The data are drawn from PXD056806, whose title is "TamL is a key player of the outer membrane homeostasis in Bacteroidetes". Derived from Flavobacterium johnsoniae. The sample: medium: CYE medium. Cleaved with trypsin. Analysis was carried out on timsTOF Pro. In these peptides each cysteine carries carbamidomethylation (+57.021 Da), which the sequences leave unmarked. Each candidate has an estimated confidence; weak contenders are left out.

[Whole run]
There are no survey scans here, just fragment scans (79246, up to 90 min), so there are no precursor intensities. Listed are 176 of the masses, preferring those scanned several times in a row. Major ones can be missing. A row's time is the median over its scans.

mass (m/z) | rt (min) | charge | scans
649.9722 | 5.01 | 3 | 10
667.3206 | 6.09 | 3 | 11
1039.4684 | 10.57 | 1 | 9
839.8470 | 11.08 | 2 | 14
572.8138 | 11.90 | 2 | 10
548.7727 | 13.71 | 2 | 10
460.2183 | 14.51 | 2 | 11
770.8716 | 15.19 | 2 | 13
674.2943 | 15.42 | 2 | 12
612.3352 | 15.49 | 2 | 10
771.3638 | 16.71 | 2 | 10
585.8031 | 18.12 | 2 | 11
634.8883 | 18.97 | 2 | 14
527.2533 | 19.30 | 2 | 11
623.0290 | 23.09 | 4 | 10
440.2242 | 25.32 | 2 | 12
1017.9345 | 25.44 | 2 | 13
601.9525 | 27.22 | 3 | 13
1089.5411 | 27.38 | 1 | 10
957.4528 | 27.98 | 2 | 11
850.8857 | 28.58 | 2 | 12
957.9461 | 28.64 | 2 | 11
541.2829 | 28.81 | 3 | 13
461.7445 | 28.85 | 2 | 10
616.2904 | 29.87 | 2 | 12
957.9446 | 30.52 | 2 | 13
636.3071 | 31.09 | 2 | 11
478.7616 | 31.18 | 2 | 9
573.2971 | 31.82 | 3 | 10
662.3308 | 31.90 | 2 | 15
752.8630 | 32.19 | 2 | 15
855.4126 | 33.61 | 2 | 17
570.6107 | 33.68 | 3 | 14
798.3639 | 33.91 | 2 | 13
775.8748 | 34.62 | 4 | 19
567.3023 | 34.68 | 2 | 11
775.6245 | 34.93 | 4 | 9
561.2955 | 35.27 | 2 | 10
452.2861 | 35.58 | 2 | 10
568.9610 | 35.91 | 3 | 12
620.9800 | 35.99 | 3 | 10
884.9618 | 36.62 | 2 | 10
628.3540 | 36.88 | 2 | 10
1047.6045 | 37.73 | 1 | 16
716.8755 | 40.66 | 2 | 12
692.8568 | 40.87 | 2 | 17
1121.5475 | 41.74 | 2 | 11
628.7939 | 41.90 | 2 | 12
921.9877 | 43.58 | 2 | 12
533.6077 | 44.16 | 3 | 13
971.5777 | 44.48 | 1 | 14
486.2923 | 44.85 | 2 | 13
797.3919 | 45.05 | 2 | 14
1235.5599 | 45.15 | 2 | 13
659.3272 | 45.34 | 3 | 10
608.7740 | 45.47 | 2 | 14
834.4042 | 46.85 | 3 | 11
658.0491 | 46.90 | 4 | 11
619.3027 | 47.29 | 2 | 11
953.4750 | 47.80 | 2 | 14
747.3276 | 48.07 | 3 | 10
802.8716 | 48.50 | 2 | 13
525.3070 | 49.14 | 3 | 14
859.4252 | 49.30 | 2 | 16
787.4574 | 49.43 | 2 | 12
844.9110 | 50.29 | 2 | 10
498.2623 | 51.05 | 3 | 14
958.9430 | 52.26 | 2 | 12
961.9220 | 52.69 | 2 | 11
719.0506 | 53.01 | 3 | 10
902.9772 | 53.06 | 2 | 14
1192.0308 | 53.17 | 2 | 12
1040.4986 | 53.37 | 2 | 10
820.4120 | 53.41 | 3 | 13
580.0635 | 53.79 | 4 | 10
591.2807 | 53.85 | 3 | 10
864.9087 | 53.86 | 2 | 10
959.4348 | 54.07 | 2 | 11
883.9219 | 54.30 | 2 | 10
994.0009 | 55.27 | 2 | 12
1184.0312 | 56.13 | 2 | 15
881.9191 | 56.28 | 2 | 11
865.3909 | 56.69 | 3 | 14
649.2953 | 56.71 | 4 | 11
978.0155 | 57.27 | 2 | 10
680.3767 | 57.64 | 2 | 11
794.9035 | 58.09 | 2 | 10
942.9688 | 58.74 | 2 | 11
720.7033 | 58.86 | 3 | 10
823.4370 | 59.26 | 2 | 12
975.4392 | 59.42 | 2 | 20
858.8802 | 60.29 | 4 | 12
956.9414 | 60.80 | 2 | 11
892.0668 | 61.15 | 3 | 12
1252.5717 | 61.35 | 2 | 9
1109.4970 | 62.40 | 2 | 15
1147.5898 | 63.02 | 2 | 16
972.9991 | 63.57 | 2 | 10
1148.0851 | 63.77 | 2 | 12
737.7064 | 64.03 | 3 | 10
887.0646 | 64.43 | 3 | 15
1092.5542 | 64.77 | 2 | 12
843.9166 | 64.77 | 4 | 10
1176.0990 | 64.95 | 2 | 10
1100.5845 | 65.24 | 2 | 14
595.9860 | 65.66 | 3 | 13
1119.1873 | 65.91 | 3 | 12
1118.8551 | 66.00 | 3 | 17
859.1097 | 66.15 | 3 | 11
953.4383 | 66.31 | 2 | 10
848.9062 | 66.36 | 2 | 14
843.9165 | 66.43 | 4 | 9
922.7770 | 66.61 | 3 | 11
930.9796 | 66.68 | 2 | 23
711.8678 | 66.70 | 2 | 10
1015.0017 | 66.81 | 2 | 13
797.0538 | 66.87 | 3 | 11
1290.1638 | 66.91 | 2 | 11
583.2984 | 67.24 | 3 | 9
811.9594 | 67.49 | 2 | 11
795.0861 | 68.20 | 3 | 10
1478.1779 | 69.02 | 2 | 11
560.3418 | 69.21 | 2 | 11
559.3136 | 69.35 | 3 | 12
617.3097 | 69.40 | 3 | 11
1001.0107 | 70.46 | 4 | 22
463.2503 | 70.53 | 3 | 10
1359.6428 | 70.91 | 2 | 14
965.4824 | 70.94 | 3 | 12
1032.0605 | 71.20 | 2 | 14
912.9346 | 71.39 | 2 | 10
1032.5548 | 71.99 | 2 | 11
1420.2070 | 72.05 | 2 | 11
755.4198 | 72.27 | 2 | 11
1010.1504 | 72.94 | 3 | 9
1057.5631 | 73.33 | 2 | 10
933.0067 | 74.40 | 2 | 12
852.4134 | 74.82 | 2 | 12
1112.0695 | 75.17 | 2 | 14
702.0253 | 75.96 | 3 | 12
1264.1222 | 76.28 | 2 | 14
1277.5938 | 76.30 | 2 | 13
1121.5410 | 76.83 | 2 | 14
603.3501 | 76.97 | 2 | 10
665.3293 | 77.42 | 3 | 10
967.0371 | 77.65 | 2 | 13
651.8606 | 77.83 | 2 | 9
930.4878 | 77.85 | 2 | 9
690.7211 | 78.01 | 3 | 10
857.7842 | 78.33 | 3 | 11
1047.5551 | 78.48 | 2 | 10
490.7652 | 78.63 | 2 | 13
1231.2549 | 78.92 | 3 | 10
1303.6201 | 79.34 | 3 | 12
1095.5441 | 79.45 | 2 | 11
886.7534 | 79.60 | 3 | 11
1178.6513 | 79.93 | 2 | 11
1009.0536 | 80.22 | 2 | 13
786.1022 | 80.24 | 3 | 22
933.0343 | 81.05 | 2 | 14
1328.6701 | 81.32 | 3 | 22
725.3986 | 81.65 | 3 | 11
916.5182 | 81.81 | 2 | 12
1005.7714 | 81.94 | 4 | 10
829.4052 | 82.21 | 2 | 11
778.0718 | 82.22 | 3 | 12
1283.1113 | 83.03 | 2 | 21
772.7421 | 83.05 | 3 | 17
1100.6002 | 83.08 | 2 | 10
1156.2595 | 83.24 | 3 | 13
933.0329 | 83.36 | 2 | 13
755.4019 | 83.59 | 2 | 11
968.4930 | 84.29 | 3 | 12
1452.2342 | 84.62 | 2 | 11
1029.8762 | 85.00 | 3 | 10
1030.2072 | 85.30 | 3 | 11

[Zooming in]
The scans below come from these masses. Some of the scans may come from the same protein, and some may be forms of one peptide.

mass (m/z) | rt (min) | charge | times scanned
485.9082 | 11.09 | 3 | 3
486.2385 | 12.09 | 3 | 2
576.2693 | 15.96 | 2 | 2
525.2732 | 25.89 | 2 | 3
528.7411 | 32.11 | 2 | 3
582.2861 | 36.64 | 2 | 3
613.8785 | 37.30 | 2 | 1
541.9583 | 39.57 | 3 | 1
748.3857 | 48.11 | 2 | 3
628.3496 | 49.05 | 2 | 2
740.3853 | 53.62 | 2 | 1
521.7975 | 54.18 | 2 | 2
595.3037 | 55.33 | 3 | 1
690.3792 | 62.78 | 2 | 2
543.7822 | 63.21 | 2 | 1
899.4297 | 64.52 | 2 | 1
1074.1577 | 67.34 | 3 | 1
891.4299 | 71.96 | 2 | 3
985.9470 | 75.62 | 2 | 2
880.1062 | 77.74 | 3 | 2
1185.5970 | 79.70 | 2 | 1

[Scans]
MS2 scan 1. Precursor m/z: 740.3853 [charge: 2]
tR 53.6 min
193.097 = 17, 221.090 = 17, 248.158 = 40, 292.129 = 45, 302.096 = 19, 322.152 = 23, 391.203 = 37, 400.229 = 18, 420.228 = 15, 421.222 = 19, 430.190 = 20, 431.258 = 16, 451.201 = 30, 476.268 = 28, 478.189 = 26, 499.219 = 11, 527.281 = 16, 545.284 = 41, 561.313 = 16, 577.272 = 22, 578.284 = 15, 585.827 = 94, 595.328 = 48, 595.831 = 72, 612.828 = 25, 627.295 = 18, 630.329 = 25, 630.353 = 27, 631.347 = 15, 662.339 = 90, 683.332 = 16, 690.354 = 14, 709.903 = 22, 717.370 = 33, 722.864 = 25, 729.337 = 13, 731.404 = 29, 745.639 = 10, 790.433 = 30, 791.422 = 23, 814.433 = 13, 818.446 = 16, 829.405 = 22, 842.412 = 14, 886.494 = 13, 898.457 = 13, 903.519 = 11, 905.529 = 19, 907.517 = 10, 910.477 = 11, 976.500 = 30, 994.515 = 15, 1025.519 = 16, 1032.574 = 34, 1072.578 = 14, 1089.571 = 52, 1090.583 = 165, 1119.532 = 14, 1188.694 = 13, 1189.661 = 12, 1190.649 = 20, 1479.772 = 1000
Peptide: GYAVGEIKGEDLTK - 50%; or GYAVGELKGEDLTK - 50%
Protein: TonB-linked outer membrane protein, SusC/RagA family (SAMN05444388_12128, A0A1M5VZ16)
Peaks accounted for, assuming the first: 193.097 = a2 | 221.090 = b2 | 248.158 = y2 | 292.129 = b3 | 391.203 = b4 | 476.268 = y4 | 545.284 = y10++ | 577.272 = b6 | 585.827 = y11-H2O++ | 630.353 = y12++ | 662.339 = y6 | 690.354 = b7 | 790.433 = y7 | 818.446 = b8 | 886.494 = y8-NH3 | 903.519 = y8 | 1032.574 = y9 | 1089.571 = y10 | 1119.532 = b11 | 1479.772 = p

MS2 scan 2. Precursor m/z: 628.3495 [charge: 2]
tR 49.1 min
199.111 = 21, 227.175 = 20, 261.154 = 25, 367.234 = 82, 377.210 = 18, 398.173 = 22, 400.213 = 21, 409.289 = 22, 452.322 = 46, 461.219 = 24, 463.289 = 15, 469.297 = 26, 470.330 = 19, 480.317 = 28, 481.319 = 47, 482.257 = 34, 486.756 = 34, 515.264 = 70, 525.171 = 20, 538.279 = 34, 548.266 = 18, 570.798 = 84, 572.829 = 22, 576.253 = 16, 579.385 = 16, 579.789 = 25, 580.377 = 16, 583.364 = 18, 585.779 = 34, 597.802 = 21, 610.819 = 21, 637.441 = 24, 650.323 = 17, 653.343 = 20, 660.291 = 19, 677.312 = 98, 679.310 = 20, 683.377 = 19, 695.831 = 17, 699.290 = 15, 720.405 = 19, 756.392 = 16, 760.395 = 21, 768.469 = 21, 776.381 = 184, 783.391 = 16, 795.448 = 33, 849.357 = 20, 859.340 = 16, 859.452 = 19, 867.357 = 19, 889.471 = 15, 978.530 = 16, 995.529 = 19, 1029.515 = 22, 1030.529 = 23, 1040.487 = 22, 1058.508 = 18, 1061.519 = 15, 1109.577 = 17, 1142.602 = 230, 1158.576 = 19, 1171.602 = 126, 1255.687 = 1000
Peptide: LIT(-h2o)GIVTDAENK - 85%; or something else - 15%
Protein: TonB-linked outer membrane protein, SusC/RagA family (SAMN05444388_12128, A0A1M5VZ16)
Peaks accounted for: 227.175 = b2 | 261.154 = y2 | 367.234 = b4 | 452.322 = a5 | 480.317 = b5 | 515.264 = y10++ | 576.253 = y5 | 579.385 = b6 | 660.291 = y6-NH3 | 677.312 = y6 | 776.381 = y7 | 795.448 = b8 | 889.471 = y8 | 995.529 = b10 | 1029.515 = y10 | 1109.577 = b11 | 1142.602 = y11 | 1255.687 = p

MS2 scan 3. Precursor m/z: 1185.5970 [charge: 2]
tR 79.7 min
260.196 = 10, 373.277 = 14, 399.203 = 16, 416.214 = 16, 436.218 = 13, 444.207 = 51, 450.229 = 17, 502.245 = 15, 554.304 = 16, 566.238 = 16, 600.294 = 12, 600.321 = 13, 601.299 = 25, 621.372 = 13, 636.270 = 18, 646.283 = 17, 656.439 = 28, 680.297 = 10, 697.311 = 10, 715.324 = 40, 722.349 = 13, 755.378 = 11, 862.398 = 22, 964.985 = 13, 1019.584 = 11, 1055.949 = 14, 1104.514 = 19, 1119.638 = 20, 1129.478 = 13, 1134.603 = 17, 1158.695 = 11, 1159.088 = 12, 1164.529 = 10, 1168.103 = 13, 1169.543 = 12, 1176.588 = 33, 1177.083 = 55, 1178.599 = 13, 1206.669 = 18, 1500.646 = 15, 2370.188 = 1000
Peptide: N(deam)GTGIGVDFSTNSTFNTPVSLLK - 85%; or something else - 15%
Protein: TonB-linked outer membrane protein, SusC/RagA family (SAMN05444388_12128, A0A1M5VZ16)
Peaks accounted for: 260.196 = y2 | 373.277 = y3 | 416.214 = a5 | 444.207 = b5 | 600.294 = b7 | 656.439 = y6 | 697.311 = b8-H2O | 715.324 = b8 | 862.398 = b9 | 1119.638 = y10 | 1164.529 = b12 | 1176.588 = p-H2O++ | 1177.083 = p-NH3++ | 1206.669 = y11 | 2370.188 = p

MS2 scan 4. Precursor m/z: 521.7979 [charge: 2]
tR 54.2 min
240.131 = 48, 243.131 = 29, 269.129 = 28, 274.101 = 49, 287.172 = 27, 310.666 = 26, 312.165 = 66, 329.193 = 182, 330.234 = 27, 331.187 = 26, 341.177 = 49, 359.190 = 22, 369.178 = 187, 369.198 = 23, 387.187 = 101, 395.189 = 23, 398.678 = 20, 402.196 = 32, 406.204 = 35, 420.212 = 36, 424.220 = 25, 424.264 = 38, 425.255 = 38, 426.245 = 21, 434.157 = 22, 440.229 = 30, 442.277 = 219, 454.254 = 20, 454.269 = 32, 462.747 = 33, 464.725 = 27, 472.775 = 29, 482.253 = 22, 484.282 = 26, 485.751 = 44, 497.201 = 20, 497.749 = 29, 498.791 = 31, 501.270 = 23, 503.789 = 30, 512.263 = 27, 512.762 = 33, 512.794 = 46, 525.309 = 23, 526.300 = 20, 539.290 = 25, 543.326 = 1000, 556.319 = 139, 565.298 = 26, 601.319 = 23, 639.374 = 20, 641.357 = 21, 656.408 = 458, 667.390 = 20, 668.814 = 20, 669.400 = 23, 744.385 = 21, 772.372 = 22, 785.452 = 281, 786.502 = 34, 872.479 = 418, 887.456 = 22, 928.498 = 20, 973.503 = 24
Peptide: GLSEITLPGR - 99%
Protein: TonB-linked outer membrane protein, SusC/RagA family (SAMN05444388_12128, A0A1M5VZ16)
Peaks accounted for: 312.165 = y3-NH3 | 329.193 = y3 | 359.190 = a4 | 369.178 = b4-H2O | 387.187 = b4 | 424.264 = y4-H2O | 425.255 = y4-NH3 | 442.277 = y4 | 484.282 = y9-H2O++ | 512.794 = p-H2O++ | 526.300 = y5-NH3 | 543.326 = y5 | 601.319 = b6 | 656.408 = y6 | 785.452 = y7 | 872.479 = y8

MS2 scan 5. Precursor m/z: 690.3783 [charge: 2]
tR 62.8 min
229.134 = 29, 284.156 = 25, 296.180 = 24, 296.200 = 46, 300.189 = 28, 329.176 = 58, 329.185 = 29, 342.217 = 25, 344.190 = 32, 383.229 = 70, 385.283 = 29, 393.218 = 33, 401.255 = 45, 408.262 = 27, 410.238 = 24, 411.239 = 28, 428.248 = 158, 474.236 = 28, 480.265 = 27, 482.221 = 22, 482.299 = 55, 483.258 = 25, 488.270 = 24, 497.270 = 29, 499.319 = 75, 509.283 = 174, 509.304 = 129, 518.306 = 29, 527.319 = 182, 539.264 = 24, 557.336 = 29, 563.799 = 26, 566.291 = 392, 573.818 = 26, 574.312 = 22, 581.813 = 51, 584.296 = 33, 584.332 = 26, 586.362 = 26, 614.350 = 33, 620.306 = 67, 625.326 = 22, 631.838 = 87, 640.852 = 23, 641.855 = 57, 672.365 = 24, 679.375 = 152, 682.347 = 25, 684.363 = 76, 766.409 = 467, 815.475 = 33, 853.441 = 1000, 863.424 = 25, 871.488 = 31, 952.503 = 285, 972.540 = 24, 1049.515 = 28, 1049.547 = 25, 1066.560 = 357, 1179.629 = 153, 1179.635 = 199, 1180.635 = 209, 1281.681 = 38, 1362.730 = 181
Peptide: VTLNVSSIGFQSK - 99%
Protein: TonB-linked outer membrane protein, SusC/RagA family (SAMN05444388_12128, A0A1M5VZ16)
Peaks accounted for: 296.200 = b3-H2O | 344.190 = y3-H2O | 410.238 = b4-H2O | 428.248 = b4 | 509.304 = b5-H2O | 527.319 = b5 | 566.291 = y5 | 581.813 = y11-NH3++ | 614.350 = b6 | 631.838 = y12-H2O++ | 640.852 = y12++ | 679.375 = y6 | 684.363 = b7-NH3 | 766.409 = y7 | 853.441 = y8 | 871.488 = b9 | 952.503 = y9 | 1049.515 = y10-NH3 | 1066.560 = y10 | 1179.635 = y11 | 1180.635 = y11 M+1

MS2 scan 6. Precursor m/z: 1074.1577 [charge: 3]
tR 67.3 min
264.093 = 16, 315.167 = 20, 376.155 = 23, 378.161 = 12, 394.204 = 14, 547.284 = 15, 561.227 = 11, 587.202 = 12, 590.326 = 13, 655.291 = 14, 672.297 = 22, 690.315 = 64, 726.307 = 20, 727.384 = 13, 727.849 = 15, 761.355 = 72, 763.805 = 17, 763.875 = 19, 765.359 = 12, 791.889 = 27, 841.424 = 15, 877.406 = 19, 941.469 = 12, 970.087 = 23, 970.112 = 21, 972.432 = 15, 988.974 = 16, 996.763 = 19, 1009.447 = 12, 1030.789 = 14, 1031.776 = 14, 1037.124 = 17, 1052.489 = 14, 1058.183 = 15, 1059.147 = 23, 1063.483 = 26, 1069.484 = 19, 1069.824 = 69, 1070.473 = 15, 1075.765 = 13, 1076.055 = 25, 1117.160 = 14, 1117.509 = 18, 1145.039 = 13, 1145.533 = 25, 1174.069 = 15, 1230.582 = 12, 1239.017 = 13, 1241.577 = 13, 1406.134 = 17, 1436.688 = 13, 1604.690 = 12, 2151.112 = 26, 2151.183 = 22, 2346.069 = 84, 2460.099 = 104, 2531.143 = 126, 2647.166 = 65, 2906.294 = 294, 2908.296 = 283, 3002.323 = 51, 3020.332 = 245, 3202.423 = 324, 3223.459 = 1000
Peptide: LSNPYDANGGEEDYLGANVYHTNPYFATK - 90%
Protein: TonB-linked outer membrane protein, SusC/RagA family (SAMN05444388_12128, A0A1M5VZ16)
Peaks accounted for: 315.167 = b3 | 394.204 = b4-H2O | 561.227 = int. PYDAN | 672.297 = b6-H2O | 690.315 = b6 | 727.849 = y12++ | 761.355 = b7 | 791.889 = y14++ | 941.469 = y8 | 1145.039 = y20++ | 1145.533 = y20++ M+1 | 1230.582 = y22++ | 1239.017 = b23-H2O++ | 1241.577 = y10 | 1436.688 = y12-H2O | 2346.069 = y21 | 2460.099 = y22 | 2531.143 = y23 | 2906.294 = y26 | 3002.323 = y27-H2O | 3020.332 = y27

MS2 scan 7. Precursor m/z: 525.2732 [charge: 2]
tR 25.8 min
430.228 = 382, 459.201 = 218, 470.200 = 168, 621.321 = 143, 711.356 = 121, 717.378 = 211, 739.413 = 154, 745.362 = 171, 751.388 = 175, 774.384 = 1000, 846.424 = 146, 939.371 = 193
Peptide: FKMNVPEGK - 98%
Protein: TonB-linked outer membrane protein, SusC/RagA family (SAMN05444388_12128, A0A1M5VZ16)
Peaks accounted for: 430.228 = y4 | 717.378 = b6 | 774.384 = y7 | 846.424 = b7

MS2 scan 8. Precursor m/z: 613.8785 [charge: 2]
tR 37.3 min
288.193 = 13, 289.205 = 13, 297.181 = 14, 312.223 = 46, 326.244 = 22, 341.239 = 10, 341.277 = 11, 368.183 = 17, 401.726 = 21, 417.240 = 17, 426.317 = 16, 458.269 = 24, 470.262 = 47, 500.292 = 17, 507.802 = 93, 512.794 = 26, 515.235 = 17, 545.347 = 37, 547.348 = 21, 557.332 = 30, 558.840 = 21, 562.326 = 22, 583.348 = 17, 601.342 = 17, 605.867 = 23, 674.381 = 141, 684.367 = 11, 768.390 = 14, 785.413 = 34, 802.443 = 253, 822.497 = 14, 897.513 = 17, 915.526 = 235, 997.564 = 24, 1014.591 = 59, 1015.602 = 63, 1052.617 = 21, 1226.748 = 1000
Peptide: LVVLQEKEIR - 99%
Protein: TonB-linked outer membrane protein, SusC/RagA family (SAMN05444388_12128, A0A1M5VZ16)
Peaks accounted for: 312.223 = b3 | 401.726 = y6++ | 417.240 = y3 | 458.269 = y7++ | 470.262 = int. VLQE | 507.802 = y8++ | 545.347 = y4 | 557.332 = y9++ | 674.381 = y5 | 785.413 = y6-NH3 | 802.443 = y6 | 897.513 = y7-H2O | 915.526 = y7 | 997.564 = y8-NH3 | 1014.591 = y8 | 1015.602 = y8 M+1 | 1052.617 = b9 | 1226.748 = p

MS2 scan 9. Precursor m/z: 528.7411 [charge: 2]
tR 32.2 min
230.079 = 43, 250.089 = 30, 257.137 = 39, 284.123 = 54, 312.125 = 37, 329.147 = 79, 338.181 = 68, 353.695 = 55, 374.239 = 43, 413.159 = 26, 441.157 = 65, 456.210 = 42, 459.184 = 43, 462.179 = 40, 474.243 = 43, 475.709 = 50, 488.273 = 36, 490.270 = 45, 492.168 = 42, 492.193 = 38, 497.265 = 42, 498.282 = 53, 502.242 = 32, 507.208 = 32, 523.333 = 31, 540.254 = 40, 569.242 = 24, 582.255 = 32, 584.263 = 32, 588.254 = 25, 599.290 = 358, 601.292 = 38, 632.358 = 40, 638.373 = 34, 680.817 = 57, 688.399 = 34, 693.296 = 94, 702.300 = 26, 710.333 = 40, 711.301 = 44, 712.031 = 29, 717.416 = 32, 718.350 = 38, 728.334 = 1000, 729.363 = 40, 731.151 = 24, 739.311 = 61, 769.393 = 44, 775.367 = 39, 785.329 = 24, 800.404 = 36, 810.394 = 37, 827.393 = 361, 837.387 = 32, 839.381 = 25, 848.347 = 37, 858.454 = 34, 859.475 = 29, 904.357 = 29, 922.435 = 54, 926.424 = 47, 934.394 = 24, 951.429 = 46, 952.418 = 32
Peptide: DNVENFYR - 98%
Protein: TonB-linked outer membrane protein, SusC/RagA family (SAMN05444388_12128, A0A1M5VZ16)
Peaks accounted for: 230.079 = b2 | 312.125 = b3-NH3 | 329.147 = b3 | 338.181 = y2 | 441.157 = b4-NH3 | 599.290 = y4 | 710.333 = y5-H2O | 711.301 = y5-NH3 | 728.334 = y5 | 810.394 = y6-NH3 | 827.393 = y6

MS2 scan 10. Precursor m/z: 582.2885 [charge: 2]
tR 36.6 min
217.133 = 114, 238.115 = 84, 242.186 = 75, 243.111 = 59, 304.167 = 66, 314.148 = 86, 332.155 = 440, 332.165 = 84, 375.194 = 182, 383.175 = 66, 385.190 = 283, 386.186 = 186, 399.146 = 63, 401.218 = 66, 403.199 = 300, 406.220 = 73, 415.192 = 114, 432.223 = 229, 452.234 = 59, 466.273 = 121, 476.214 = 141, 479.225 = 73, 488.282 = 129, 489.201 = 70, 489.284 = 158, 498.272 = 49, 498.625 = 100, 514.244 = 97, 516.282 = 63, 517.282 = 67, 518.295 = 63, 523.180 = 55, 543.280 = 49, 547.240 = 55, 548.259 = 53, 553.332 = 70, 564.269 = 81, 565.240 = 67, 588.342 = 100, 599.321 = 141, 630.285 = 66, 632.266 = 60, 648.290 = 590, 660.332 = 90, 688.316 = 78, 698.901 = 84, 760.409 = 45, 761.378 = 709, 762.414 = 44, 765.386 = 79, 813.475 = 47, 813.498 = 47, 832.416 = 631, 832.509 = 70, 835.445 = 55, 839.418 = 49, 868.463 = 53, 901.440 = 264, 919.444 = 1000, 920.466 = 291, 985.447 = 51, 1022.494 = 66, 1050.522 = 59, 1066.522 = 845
Peptide: PFSAITDAEGR - 99%
Protein: TonB-linked outer membrane protein, SusC/RagA family (SAMN05444388_12128, A0A1M5VZ16)
Peaks accounted for: 217.133 = a2 | 304.167 = a3 | 314.148 = b3-H2O | 332.165 = b3 | 385.190 = b4-H2O | 403.199 = b4 | 415.192 = y4-NH3 | 432.223 = y4 | 498.272 = b5-H2O | 516.282 = b5 | 547.240 = y5 | 599.321 = b6-H2O | 630.285 = y6-H2O | 648.290 = y6 | 761.378 = y7 | 832.416 = y8 | 901.440 = y9-H2O | 919.444 = y9 | 1066.522 = y10

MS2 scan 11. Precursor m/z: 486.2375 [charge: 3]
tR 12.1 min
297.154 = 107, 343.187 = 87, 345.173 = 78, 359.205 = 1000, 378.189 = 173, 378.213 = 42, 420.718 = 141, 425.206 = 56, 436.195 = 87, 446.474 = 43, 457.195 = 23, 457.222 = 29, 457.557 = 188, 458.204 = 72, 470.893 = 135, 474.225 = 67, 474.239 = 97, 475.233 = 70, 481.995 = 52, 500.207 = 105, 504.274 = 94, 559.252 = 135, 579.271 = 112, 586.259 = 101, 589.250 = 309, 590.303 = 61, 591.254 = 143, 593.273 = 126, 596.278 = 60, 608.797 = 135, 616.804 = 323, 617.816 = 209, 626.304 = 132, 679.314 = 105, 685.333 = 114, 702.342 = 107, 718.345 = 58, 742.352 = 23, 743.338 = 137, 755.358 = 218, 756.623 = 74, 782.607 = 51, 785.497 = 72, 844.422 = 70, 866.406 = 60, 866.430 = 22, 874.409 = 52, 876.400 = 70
Peptide: SHNRPYLN(deam)DSPR - 98%
Protein: TonB-linked outer membrane protein, SusC/RagA family (SAMN05444388_12128, A0A1M5VZ16)
Peaks accounted for: 359.205 = y3 | 378.189 = b6++ | 457.222 = y11+++ | 474.225 = y4 | 589.250 = y5 | 593.273 = b10++ | 616.804 = y10++ | 685.333 = y11++ | 702.342 = y6 | 755.358 = b6

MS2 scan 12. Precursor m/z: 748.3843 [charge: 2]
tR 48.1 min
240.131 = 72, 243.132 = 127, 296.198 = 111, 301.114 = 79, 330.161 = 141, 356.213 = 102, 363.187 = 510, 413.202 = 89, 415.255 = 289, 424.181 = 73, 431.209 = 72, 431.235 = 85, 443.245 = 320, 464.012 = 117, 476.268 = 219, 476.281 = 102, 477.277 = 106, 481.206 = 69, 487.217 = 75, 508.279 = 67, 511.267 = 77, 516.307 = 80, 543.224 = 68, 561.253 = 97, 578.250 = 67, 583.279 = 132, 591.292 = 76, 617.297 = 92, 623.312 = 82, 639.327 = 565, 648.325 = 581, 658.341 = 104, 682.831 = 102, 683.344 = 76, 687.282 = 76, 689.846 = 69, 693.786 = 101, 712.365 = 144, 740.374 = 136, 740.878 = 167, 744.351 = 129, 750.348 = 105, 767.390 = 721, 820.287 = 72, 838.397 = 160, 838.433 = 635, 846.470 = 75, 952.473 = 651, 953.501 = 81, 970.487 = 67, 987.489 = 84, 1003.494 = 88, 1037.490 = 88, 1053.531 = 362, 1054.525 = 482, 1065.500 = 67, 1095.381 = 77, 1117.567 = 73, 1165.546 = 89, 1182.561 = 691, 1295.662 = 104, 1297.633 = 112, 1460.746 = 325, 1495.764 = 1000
Peptide: ISIETNAQYISEK - 99%
Protein: TonB-linked outer membrane protein, SusC/RagA family (SAMN05444388_12128, A0A1M5VZ16)
Peaks accounted for: 243.132 = int. IE | 296.198 = b3-H2O | 363.187 = y3 | 415.255 = a4 | 443.245 = b4 | 476.268 = y4 | 583.279 = y10-NH3++ | 639.327 = y5 | 648.325 = y11++ | 658.341 = b6 | 682.831 = y12-H2O++ | 712.365 = b7-NH3 | 767.390 = y6 | 838.433 = y7 | 952.473 = y8 | 1053.531 = y9 | 1165.546 = y10-NH3 | 1182.561 = y10 | 1295.662 = y11 | 1495.764 = p

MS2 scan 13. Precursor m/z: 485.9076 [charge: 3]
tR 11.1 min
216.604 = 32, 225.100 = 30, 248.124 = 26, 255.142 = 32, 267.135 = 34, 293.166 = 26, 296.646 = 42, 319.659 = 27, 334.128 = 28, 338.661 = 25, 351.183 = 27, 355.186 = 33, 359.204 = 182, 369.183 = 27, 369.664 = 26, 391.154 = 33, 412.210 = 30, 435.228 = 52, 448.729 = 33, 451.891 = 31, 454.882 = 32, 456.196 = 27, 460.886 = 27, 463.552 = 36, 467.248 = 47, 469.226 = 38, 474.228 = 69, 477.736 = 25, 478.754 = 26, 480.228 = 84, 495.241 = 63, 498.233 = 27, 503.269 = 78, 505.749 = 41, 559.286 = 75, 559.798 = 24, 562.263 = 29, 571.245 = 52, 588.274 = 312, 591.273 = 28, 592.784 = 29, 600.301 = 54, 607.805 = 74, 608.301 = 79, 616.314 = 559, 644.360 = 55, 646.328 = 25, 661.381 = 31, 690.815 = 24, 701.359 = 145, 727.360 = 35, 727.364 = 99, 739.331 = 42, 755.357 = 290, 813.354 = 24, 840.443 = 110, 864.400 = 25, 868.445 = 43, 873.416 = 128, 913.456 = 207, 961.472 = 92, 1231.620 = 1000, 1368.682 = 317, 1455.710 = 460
Against scan 11, this peptide measures about 0.99 Da lighter. Recurring here: that scan's b6, y3 and y4. Moved by the same mass, divided by the ion's charge: that scan's b10++ to 592.784, y5 to 588.274, y6 to 701.359, y10++ to 616.314.
Peptide: SHNRPYLNDSPR - 99%
Protein: TonB-linked outer membrane protein, SusC/RagA family (SAMN05444388_12128, A0A1M5VZ16)
Peaks accounted for: 225.100 = b2 | 248.124 = b4++ | 255.142 = y2-NH3 | 296.646 = b5++ | 351.183 = y6++ | 359.204 = y3 | 369.183 = b6-H2O++ | 369.664 = b6-NH3++ | 467.248 = a4 | 474.228 = y4 | 480.228 = p-NH3+++ | 495.241 = b4 | 559.286 = y9++ | 571.245 = y5-NH3 | 588.274 = y5 | 592.784 = b10++ | 607.805 = y10-NH3++ | 608.301 = y10-NH3++ M+1 | 616.314 = y10++ | 701.359 = y6 | 727.364 = a6 | 755.357 = b6 | 840.443 = a7 | 868.445 = b7 | 961.472 = y8 | 1231.620 = y10 | 1368.682 = y11 | 1455.710 = p

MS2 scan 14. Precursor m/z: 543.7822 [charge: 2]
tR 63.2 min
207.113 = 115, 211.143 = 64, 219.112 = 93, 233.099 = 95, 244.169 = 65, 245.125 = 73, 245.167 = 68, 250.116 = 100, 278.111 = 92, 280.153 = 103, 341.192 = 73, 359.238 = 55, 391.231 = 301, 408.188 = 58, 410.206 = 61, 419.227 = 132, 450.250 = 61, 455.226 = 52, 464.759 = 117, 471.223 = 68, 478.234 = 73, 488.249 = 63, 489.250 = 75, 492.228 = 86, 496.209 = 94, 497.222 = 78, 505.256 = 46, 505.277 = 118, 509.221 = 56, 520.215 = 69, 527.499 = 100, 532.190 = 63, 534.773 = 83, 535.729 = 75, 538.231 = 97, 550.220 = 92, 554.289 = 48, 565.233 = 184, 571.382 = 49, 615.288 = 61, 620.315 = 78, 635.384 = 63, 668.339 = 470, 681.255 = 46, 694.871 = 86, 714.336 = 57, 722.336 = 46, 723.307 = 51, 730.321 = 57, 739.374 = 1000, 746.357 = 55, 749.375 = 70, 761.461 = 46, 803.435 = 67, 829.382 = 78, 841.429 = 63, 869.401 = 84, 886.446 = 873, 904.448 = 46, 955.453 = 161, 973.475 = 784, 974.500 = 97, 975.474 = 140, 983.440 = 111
Peptide: ISFAYNFPK - 99%
Protein: TonB-linked outer membrane protein, SusC/RagA family (SAMN05444388_12128, A0A1M5VZ16)
Peaks accounted for: 219.112 = int. FA | 244.169 = y2 | 250.116 = int. YN-CO | 278.111 = int. YN | 391.231 = y3 | 419.227 = b4 | 478.234 = y8-H2O++ | 488.249 = y4-NH3 | 505.277 = y4 | 534.773 = p-H2O++ | 668.339 = y5 | 739.374 = y6 | 886.446 = y7 | 955.453 = y8-H2O | 973.475 = y8

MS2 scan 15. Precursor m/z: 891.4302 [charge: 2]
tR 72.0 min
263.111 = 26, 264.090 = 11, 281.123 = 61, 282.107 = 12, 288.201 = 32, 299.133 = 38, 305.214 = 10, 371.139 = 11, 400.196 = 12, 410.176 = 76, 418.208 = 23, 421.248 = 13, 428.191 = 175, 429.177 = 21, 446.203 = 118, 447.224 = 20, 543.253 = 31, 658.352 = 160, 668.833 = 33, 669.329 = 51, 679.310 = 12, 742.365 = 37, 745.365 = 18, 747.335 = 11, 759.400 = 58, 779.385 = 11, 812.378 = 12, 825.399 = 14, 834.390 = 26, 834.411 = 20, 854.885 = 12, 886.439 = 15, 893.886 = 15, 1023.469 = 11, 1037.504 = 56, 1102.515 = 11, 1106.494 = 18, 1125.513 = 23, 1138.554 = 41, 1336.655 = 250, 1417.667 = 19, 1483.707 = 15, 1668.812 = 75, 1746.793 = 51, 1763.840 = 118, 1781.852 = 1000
Peptide: NPSFPTTFMTPGTDIR - 99%
Protein: TonB-linked outer membrane protein, SusC/RagA family (SAMN05444388_12128, A0A1M5VZ16)
Peaks accounted for: 281.123 = b3-H2O | 282.107 = b3-NH3 | 288.201 = y2 | 299.133 = b3 | 418.208 = a4 | 428.191 = b4-H2O | 429.177 = b4-NH3 | 446.203 = b4 | 447.224 = int. FPTT | 543.253 = b5 | 658.352 = y6 | 668.833 = y12++ | 669.329 = y12++ M+1 | 679.310 = int. PTTFMT | 742.365 = y13++ | 745.365 = b7 | 759.400 = y7 | 825.399 = y15-H2O++ | 834.411 = y15++ | 1023.469 = b9 | 1037.504 = y9 | 1106.494 = b10-H2O | 1138.554 = y10 | 1336.655 = y12 | 1483.707 = y13 | 1781.852 = p

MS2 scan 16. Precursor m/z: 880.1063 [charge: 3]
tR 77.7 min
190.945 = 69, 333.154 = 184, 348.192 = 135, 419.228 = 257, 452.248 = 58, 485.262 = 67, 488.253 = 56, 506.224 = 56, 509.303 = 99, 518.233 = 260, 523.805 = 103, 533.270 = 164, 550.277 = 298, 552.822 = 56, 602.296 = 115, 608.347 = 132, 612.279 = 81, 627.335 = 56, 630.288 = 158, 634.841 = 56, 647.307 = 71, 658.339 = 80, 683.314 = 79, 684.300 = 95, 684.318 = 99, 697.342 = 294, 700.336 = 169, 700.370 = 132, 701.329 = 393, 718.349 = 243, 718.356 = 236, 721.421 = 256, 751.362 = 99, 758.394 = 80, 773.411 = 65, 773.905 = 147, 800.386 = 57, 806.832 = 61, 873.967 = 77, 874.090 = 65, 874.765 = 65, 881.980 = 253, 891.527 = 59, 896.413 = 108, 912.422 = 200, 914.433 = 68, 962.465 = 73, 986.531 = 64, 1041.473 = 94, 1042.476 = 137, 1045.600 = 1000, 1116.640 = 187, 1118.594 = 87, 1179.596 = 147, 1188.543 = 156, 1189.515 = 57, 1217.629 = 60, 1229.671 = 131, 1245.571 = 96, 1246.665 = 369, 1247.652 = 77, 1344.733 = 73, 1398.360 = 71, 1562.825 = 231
Peptide: TLKPYNVSTIEFGFENTFFNNR - 90%
Protein: TonB-linked outer membrane protein, SusC/RagA family (SAMN05444388_12128, A0A1M5VZ16)
Peaks accounted for: 452.248 = b8++ | 550.277 = y4 | 697.342 = y5 | 700.370 = b6-NH3 | 874.090 = p-H2O+++ | 912.422 = y7 | 962.465 = b17-H2O++ | 986.531 = b9-H2O | 1041.473 = y8 | 1188.543 = y9 | 1245.571 = y10 | 1246.665 = b11

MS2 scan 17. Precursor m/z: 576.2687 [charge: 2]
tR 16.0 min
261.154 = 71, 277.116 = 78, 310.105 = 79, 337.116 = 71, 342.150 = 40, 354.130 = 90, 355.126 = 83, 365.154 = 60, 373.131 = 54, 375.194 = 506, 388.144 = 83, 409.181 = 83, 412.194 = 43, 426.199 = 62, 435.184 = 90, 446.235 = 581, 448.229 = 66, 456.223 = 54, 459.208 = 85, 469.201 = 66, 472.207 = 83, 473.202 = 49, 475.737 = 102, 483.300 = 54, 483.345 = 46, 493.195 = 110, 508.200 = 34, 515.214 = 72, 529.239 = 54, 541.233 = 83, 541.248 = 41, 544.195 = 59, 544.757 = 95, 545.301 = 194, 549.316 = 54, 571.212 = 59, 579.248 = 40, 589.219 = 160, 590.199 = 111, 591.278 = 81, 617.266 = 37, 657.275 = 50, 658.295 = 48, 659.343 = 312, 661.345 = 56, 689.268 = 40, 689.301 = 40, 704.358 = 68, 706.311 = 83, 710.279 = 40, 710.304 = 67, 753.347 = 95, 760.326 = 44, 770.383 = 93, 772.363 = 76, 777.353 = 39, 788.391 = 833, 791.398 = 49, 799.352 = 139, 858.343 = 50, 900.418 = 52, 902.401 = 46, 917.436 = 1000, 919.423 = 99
Peptide: SFEENVANNK - 99%
Protein: Thymidylate synthase (thyA, A5FJV8)
Peaks accounted for: 261.154 = y2 | 277.116 = int. FE | 375.194 = y3 | 446.235 = y4 | 472.207 = int. EENV | 493.195 = b4 | 545.301 = y5 | 589.219 = b5-H2O | 590.199 = b5-NH3 | 659.343 = y6 | 689.268 = b6-NH3 | 706.311 = b6 | 760.326 = b7-NH3 | 770.383 = y7-H2O | 777.353 = b7 | 788.391 = y7 | 900.418 = y8-NH3 | 917.436 = y8

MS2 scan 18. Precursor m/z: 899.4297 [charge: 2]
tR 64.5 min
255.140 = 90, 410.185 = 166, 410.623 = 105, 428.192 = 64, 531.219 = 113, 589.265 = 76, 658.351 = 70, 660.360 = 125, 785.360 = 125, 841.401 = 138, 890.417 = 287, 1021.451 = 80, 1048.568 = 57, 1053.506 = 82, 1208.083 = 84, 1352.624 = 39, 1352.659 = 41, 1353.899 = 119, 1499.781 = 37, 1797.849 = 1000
Compared with scan 15, this peptide measures about 16.00 Da heavier. Recurring here: scan 15's y6. Moved by the same mass: scan 15's y9 to 1053.506, y12 to 1352.659.
Peptide: NPSFPTTFM(ox)TPGTDIR - 60%; or something else - 40%
Protein: TonB-linked outer membrane protein, SusC/RagA family (SAMN05444388_12128, A0A1M5VZ16), if the peptide is right
Peaks accounted for: 428.192 = b4-H2O | 658.351 = y6 | 785.360 = y14-NH3++ | 890.417 = p-H2O++ | 1021.451 = b9-H2O | 1053.506 = y9 | 1352.659 = y12 | 1797.849 = p

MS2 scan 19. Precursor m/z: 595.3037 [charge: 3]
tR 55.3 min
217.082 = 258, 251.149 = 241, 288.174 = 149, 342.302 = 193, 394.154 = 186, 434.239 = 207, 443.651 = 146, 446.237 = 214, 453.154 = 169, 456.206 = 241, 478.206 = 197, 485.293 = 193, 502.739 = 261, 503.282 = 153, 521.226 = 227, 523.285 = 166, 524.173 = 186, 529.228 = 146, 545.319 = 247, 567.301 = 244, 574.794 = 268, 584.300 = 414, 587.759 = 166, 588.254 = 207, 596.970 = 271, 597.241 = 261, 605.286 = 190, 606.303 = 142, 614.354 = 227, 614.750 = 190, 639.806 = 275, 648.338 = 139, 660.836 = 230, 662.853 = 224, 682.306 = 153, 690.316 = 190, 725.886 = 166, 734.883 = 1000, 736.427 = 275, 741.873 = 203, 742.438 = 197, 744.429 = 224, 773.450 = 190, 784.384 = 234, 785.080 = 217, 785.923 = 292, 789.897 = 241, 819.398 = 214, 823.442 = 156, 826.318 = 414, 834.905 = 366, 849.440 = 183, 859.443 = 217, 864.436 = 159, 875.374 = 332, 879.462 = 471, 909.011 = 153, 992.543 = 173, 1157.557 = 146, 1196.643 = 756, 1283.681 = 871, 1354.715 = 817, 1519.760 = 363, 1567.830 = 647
Peptide: SEVNASGFLGYRGDIAK - 99%
Protein: TonB-linked outer membrane protein, SusC/RagA family (SAMN05444388_12128, A0A1M5VZ16)
Peaks accounted for: 217.082 = b2 | 503.282 = y5 | 588.254 = b6 | 725.886 = y14-H2O++ | 734.883 = y14++ | 819.398 = b16++ | 879.462 = y8 | 992.543 = y9 | 1196.643 = y11 | 1283.681 = y12 | 1354.715 = y13 | 1567.830 = y15

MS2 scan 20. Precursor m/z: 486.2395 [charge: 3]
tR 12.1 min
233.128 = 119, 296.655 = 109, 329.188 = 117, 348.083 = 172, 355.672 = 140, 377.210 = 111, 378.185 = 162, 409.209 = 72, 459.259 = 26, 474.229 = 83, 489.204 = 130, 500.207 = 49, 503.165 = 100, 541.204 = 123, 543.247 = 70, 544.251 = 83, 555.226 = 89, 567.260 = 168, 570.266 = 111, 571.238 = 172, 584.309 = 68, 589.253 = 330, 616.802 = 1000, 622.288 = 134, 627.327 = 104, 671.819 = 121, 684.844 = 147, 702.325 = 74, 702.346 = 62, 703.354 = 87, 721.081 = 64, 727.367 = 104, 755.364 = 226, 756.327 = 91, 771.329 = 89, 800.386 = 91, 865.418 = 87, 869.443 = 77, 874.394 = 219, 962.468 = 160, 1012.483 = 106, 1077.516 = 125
Same precursor as scan 11 and at about the same time. The peaks in common include scan 11's b6, b6++, y4, y5, y6 and y10++.
Peptide: SHNRPYLN(deam)DSPR - 85%; or something else - 15%
Protein: TonB-linked outer membrane protein, SusC/RagA family (SAMN05444388_12128, A0A1M5VZ16)
Peaks accounted for: 296.655 = b5++ | 378.185 = b6++ | 474.229 = y4 | 571.238 = y5-H2O | 589.253 = y5 | 616.802 = y10++ | 702.346 = y6 | 727.367 = a6 | 755.364 = b6 | 865.418 = y7 | 962.468 = y8

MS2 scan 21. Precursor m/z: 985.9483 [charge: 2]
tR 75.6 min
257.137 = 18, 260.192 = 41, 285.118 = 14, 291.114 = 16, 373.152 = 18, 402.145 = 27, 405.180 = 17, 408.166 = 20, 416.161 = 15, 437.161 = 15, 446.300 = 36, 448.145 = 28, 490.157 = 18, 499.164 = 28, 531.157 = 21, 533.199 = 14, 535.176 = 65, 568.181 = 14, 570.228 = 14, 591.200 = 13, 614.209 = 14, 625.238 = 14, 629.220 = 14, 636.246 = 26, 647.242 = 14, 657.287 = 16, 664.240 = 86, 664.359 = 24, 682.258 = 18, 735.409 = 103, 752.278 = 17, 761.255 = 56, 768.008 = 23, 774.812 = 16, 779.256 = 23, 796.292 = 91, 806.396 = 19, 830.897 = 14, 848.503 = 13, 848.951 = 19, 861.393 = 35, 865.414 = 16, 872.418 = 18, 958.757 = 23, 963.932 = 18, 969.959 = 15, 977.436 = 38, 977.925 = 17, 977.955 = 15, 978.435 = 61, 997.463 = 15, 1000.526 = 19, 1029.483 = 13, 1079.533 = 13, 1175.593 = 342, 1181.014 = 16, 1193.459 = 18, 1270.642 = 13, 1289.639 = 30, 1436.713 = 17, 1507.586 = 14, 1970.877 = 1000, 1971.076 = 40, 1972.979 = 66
Peptide: GDGMSSFNPDDIASMSVLK - 99%
Protein: TonB-linked outer membrane protein, SusC/RagA family (SAMN05444388_12128, A0A1M5VZ16)
Peaks accounted for: 260.192 = y2 | 405.180 = int. SMSV | 446.300 = y4 | 448.145 = b5 | 535.176 = b6 | 664.240 = b7-H2O | 664.359 = y6 | 682.258 = b7 | 735.409 = y7 | 779.256 = b8-NH3 | 796.292 = b8 | 848.503 = y8 | 977.436 = p-NH3++ | 1175.593 = y11 | 1289.639 = y12 | 1436.713 = y13 | 1507.586 = b15-H2O | 1970.877 = p

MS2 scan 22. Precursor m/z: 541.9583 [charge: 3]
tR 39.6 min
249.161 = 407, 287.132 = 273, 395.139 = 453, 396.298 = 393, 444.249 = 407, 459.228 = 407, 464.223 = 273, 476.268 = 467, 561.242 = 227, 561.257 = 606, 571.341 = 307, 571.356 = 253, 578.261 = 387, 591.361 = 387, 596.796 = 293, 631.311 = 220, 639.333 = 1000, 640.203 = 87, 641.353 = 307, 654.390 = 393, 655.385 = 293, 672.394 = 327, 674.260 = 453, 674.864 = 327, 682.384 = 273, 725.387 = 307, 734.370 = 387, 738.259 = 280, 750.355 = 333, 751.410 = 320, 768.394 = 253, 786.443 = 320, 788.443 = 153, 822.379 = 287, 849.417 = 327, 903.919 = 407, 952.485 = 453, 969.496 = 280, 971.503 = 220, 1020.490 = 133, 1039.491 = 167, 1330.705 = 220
Against scan 12, this peptide measures about 128.10 Da heavier. The peaks in common include that scan's y4, y5 and y8. Moved by the same mass: scan 12's b4 to 571.341 (b5 here), b6 to 786.443 (b7 here).
Peptide: KISIETNAQYISEK - 90%
Protein: TonB-linked outer membrane protein, SusC/RagA family (SAMN05444388_12128, A0A1M5VZ16)
Peaks accounted for: 476.268 = y4 | 571.341 = b5 | 639.333 = y5 | 654.390 = b6-H2O | 672.394 = b6 | 674.864 = b12++ | 750.355 = y6-NH3 | 786.443 = b7 | 952.485 = y8 | 1330.705 = b12-H2O

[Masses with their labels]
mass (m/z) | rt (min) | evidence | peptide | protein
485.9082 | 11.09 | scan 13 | SHNRPYLNDSPR | TonB-linked outer membrane protein, SusC/RagA family (A0A1M5VZ16)
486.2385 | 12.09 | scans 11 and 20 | SHNRPYLN(deam)DSPR | TonB-linked outer membrane protein, SusC/RagA family (A0A1M5VZ16)
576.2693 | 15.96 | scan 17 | SFEENVANNK | thyA
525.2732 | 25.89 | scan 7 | FKMNVPEGK | TonB-linked outer membrane protein, SusC/RagA family (A0A1M5VZ16)
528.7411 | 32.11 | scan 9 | DNVENFYR | TonB-linked outer membrane protein, SusC/RagA family (A0A1M5VZ16)
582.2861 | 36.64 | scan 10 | PFSAITDAEGR | TonB-linked outer membrane protein, SusC/RagA family (A0A1M5VZ16)
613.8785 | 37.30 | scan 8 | LVVLQEKEIR | TonB-linked outer membrane protein, SusC/RagA family (A0A1M5VZ16)
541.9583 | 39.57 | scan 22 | KISIETNAQYISEK | TonB-linked outer membrane protein, SusC/RagA family (A0A1M5VZ16)
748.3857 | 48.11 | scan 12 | ISIETNAQYISEK | TonB-linked outer membrane protein, SusC/RagA family (A0A1M5VZ16)
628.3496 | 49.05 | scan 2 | LIT(-h2o)GIVTDAENK | TonB-linked outer membrane protein, SusC/RagA family (A0A1M5VZ16)
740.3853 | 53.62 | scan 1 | GYAVGEIKGEDLTK (I or L uncertain) | TonB-linked outer membrane protein, SusC/RagA family (A0A1M5VZ16)
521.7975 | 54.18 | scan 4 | GLSEITLPGR | TonB-linked outer membrane protein, SusC/RagA family (A0A1M5VZ16)
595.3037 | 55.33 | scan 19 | SEVNASGFLGYRGDIAK | TonB-linked outer membrane protein, SusC/RagA family (A0A1M5VZ16)
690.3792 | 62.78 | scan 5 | VTLNVSSIGFQSK | TonB-linked outer membrane protein, SusC/RagA family (A0A1M5VZ16)
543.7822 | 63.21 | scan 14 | ISFAYNFPK | TonB-linked outer membrane protein, SusC/RagA family (A0A1M5VZ16)
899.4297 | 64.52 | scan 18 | NPSFPTTFM(ox)TPGTDIR (uncertain) | TonB-linked outer membrane protein, SusC/RagA family (A0A1M5VZ16), if the peptide is right
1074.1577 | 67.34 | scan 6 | LSNPYDANGGEEDYLGANVYHTNPYFATK | TonB-linked outer membrane protein, SusC/RagA family (A0A1M5VZ16)
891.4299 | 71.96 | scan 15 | NPSFPTTFMTPGTDIR | TonB-linked outer membrane protein, SusC/RagA family (A0A1M5VZ16)
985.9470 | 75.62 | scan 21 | GDGMSSFNPDDIASMSVLK | TonB-linked outer membrane protein, SusC/RagA family (A0A1M5VZ16)
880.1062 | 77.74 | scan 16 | TLKPYNVSTIEFGFENTFFNNR | TonB-linked outer membrane protein, SusC/RagA family (A0A1M5VZ16)
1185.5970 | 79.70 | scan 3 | N(deam)GTGIGVDFSTNSTFNTPVSLLK | TonB-linked outer membrane protein, SusC/RagA family (A0A1M5VZ16)

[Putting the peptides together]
- Scans 1, 2, 3, 4, 5, 6, 7, 8, 9, 10, 11, 12, 13, 14, 15, 16, 19, 20, 21 and 22: 18 peptides of TonB-linked outer membrane protein, SusC/RagA family (SAMN05444388_12128, A0A1M5VZ16). These scans cover residues 24-35, 48-90, 120-133, 205-223, 249-271, 329-336, 390-431, 433-461, 525-541, 702-723, 902-911 and 959-967 of its 1030 residues. Scan 18 may belong here too.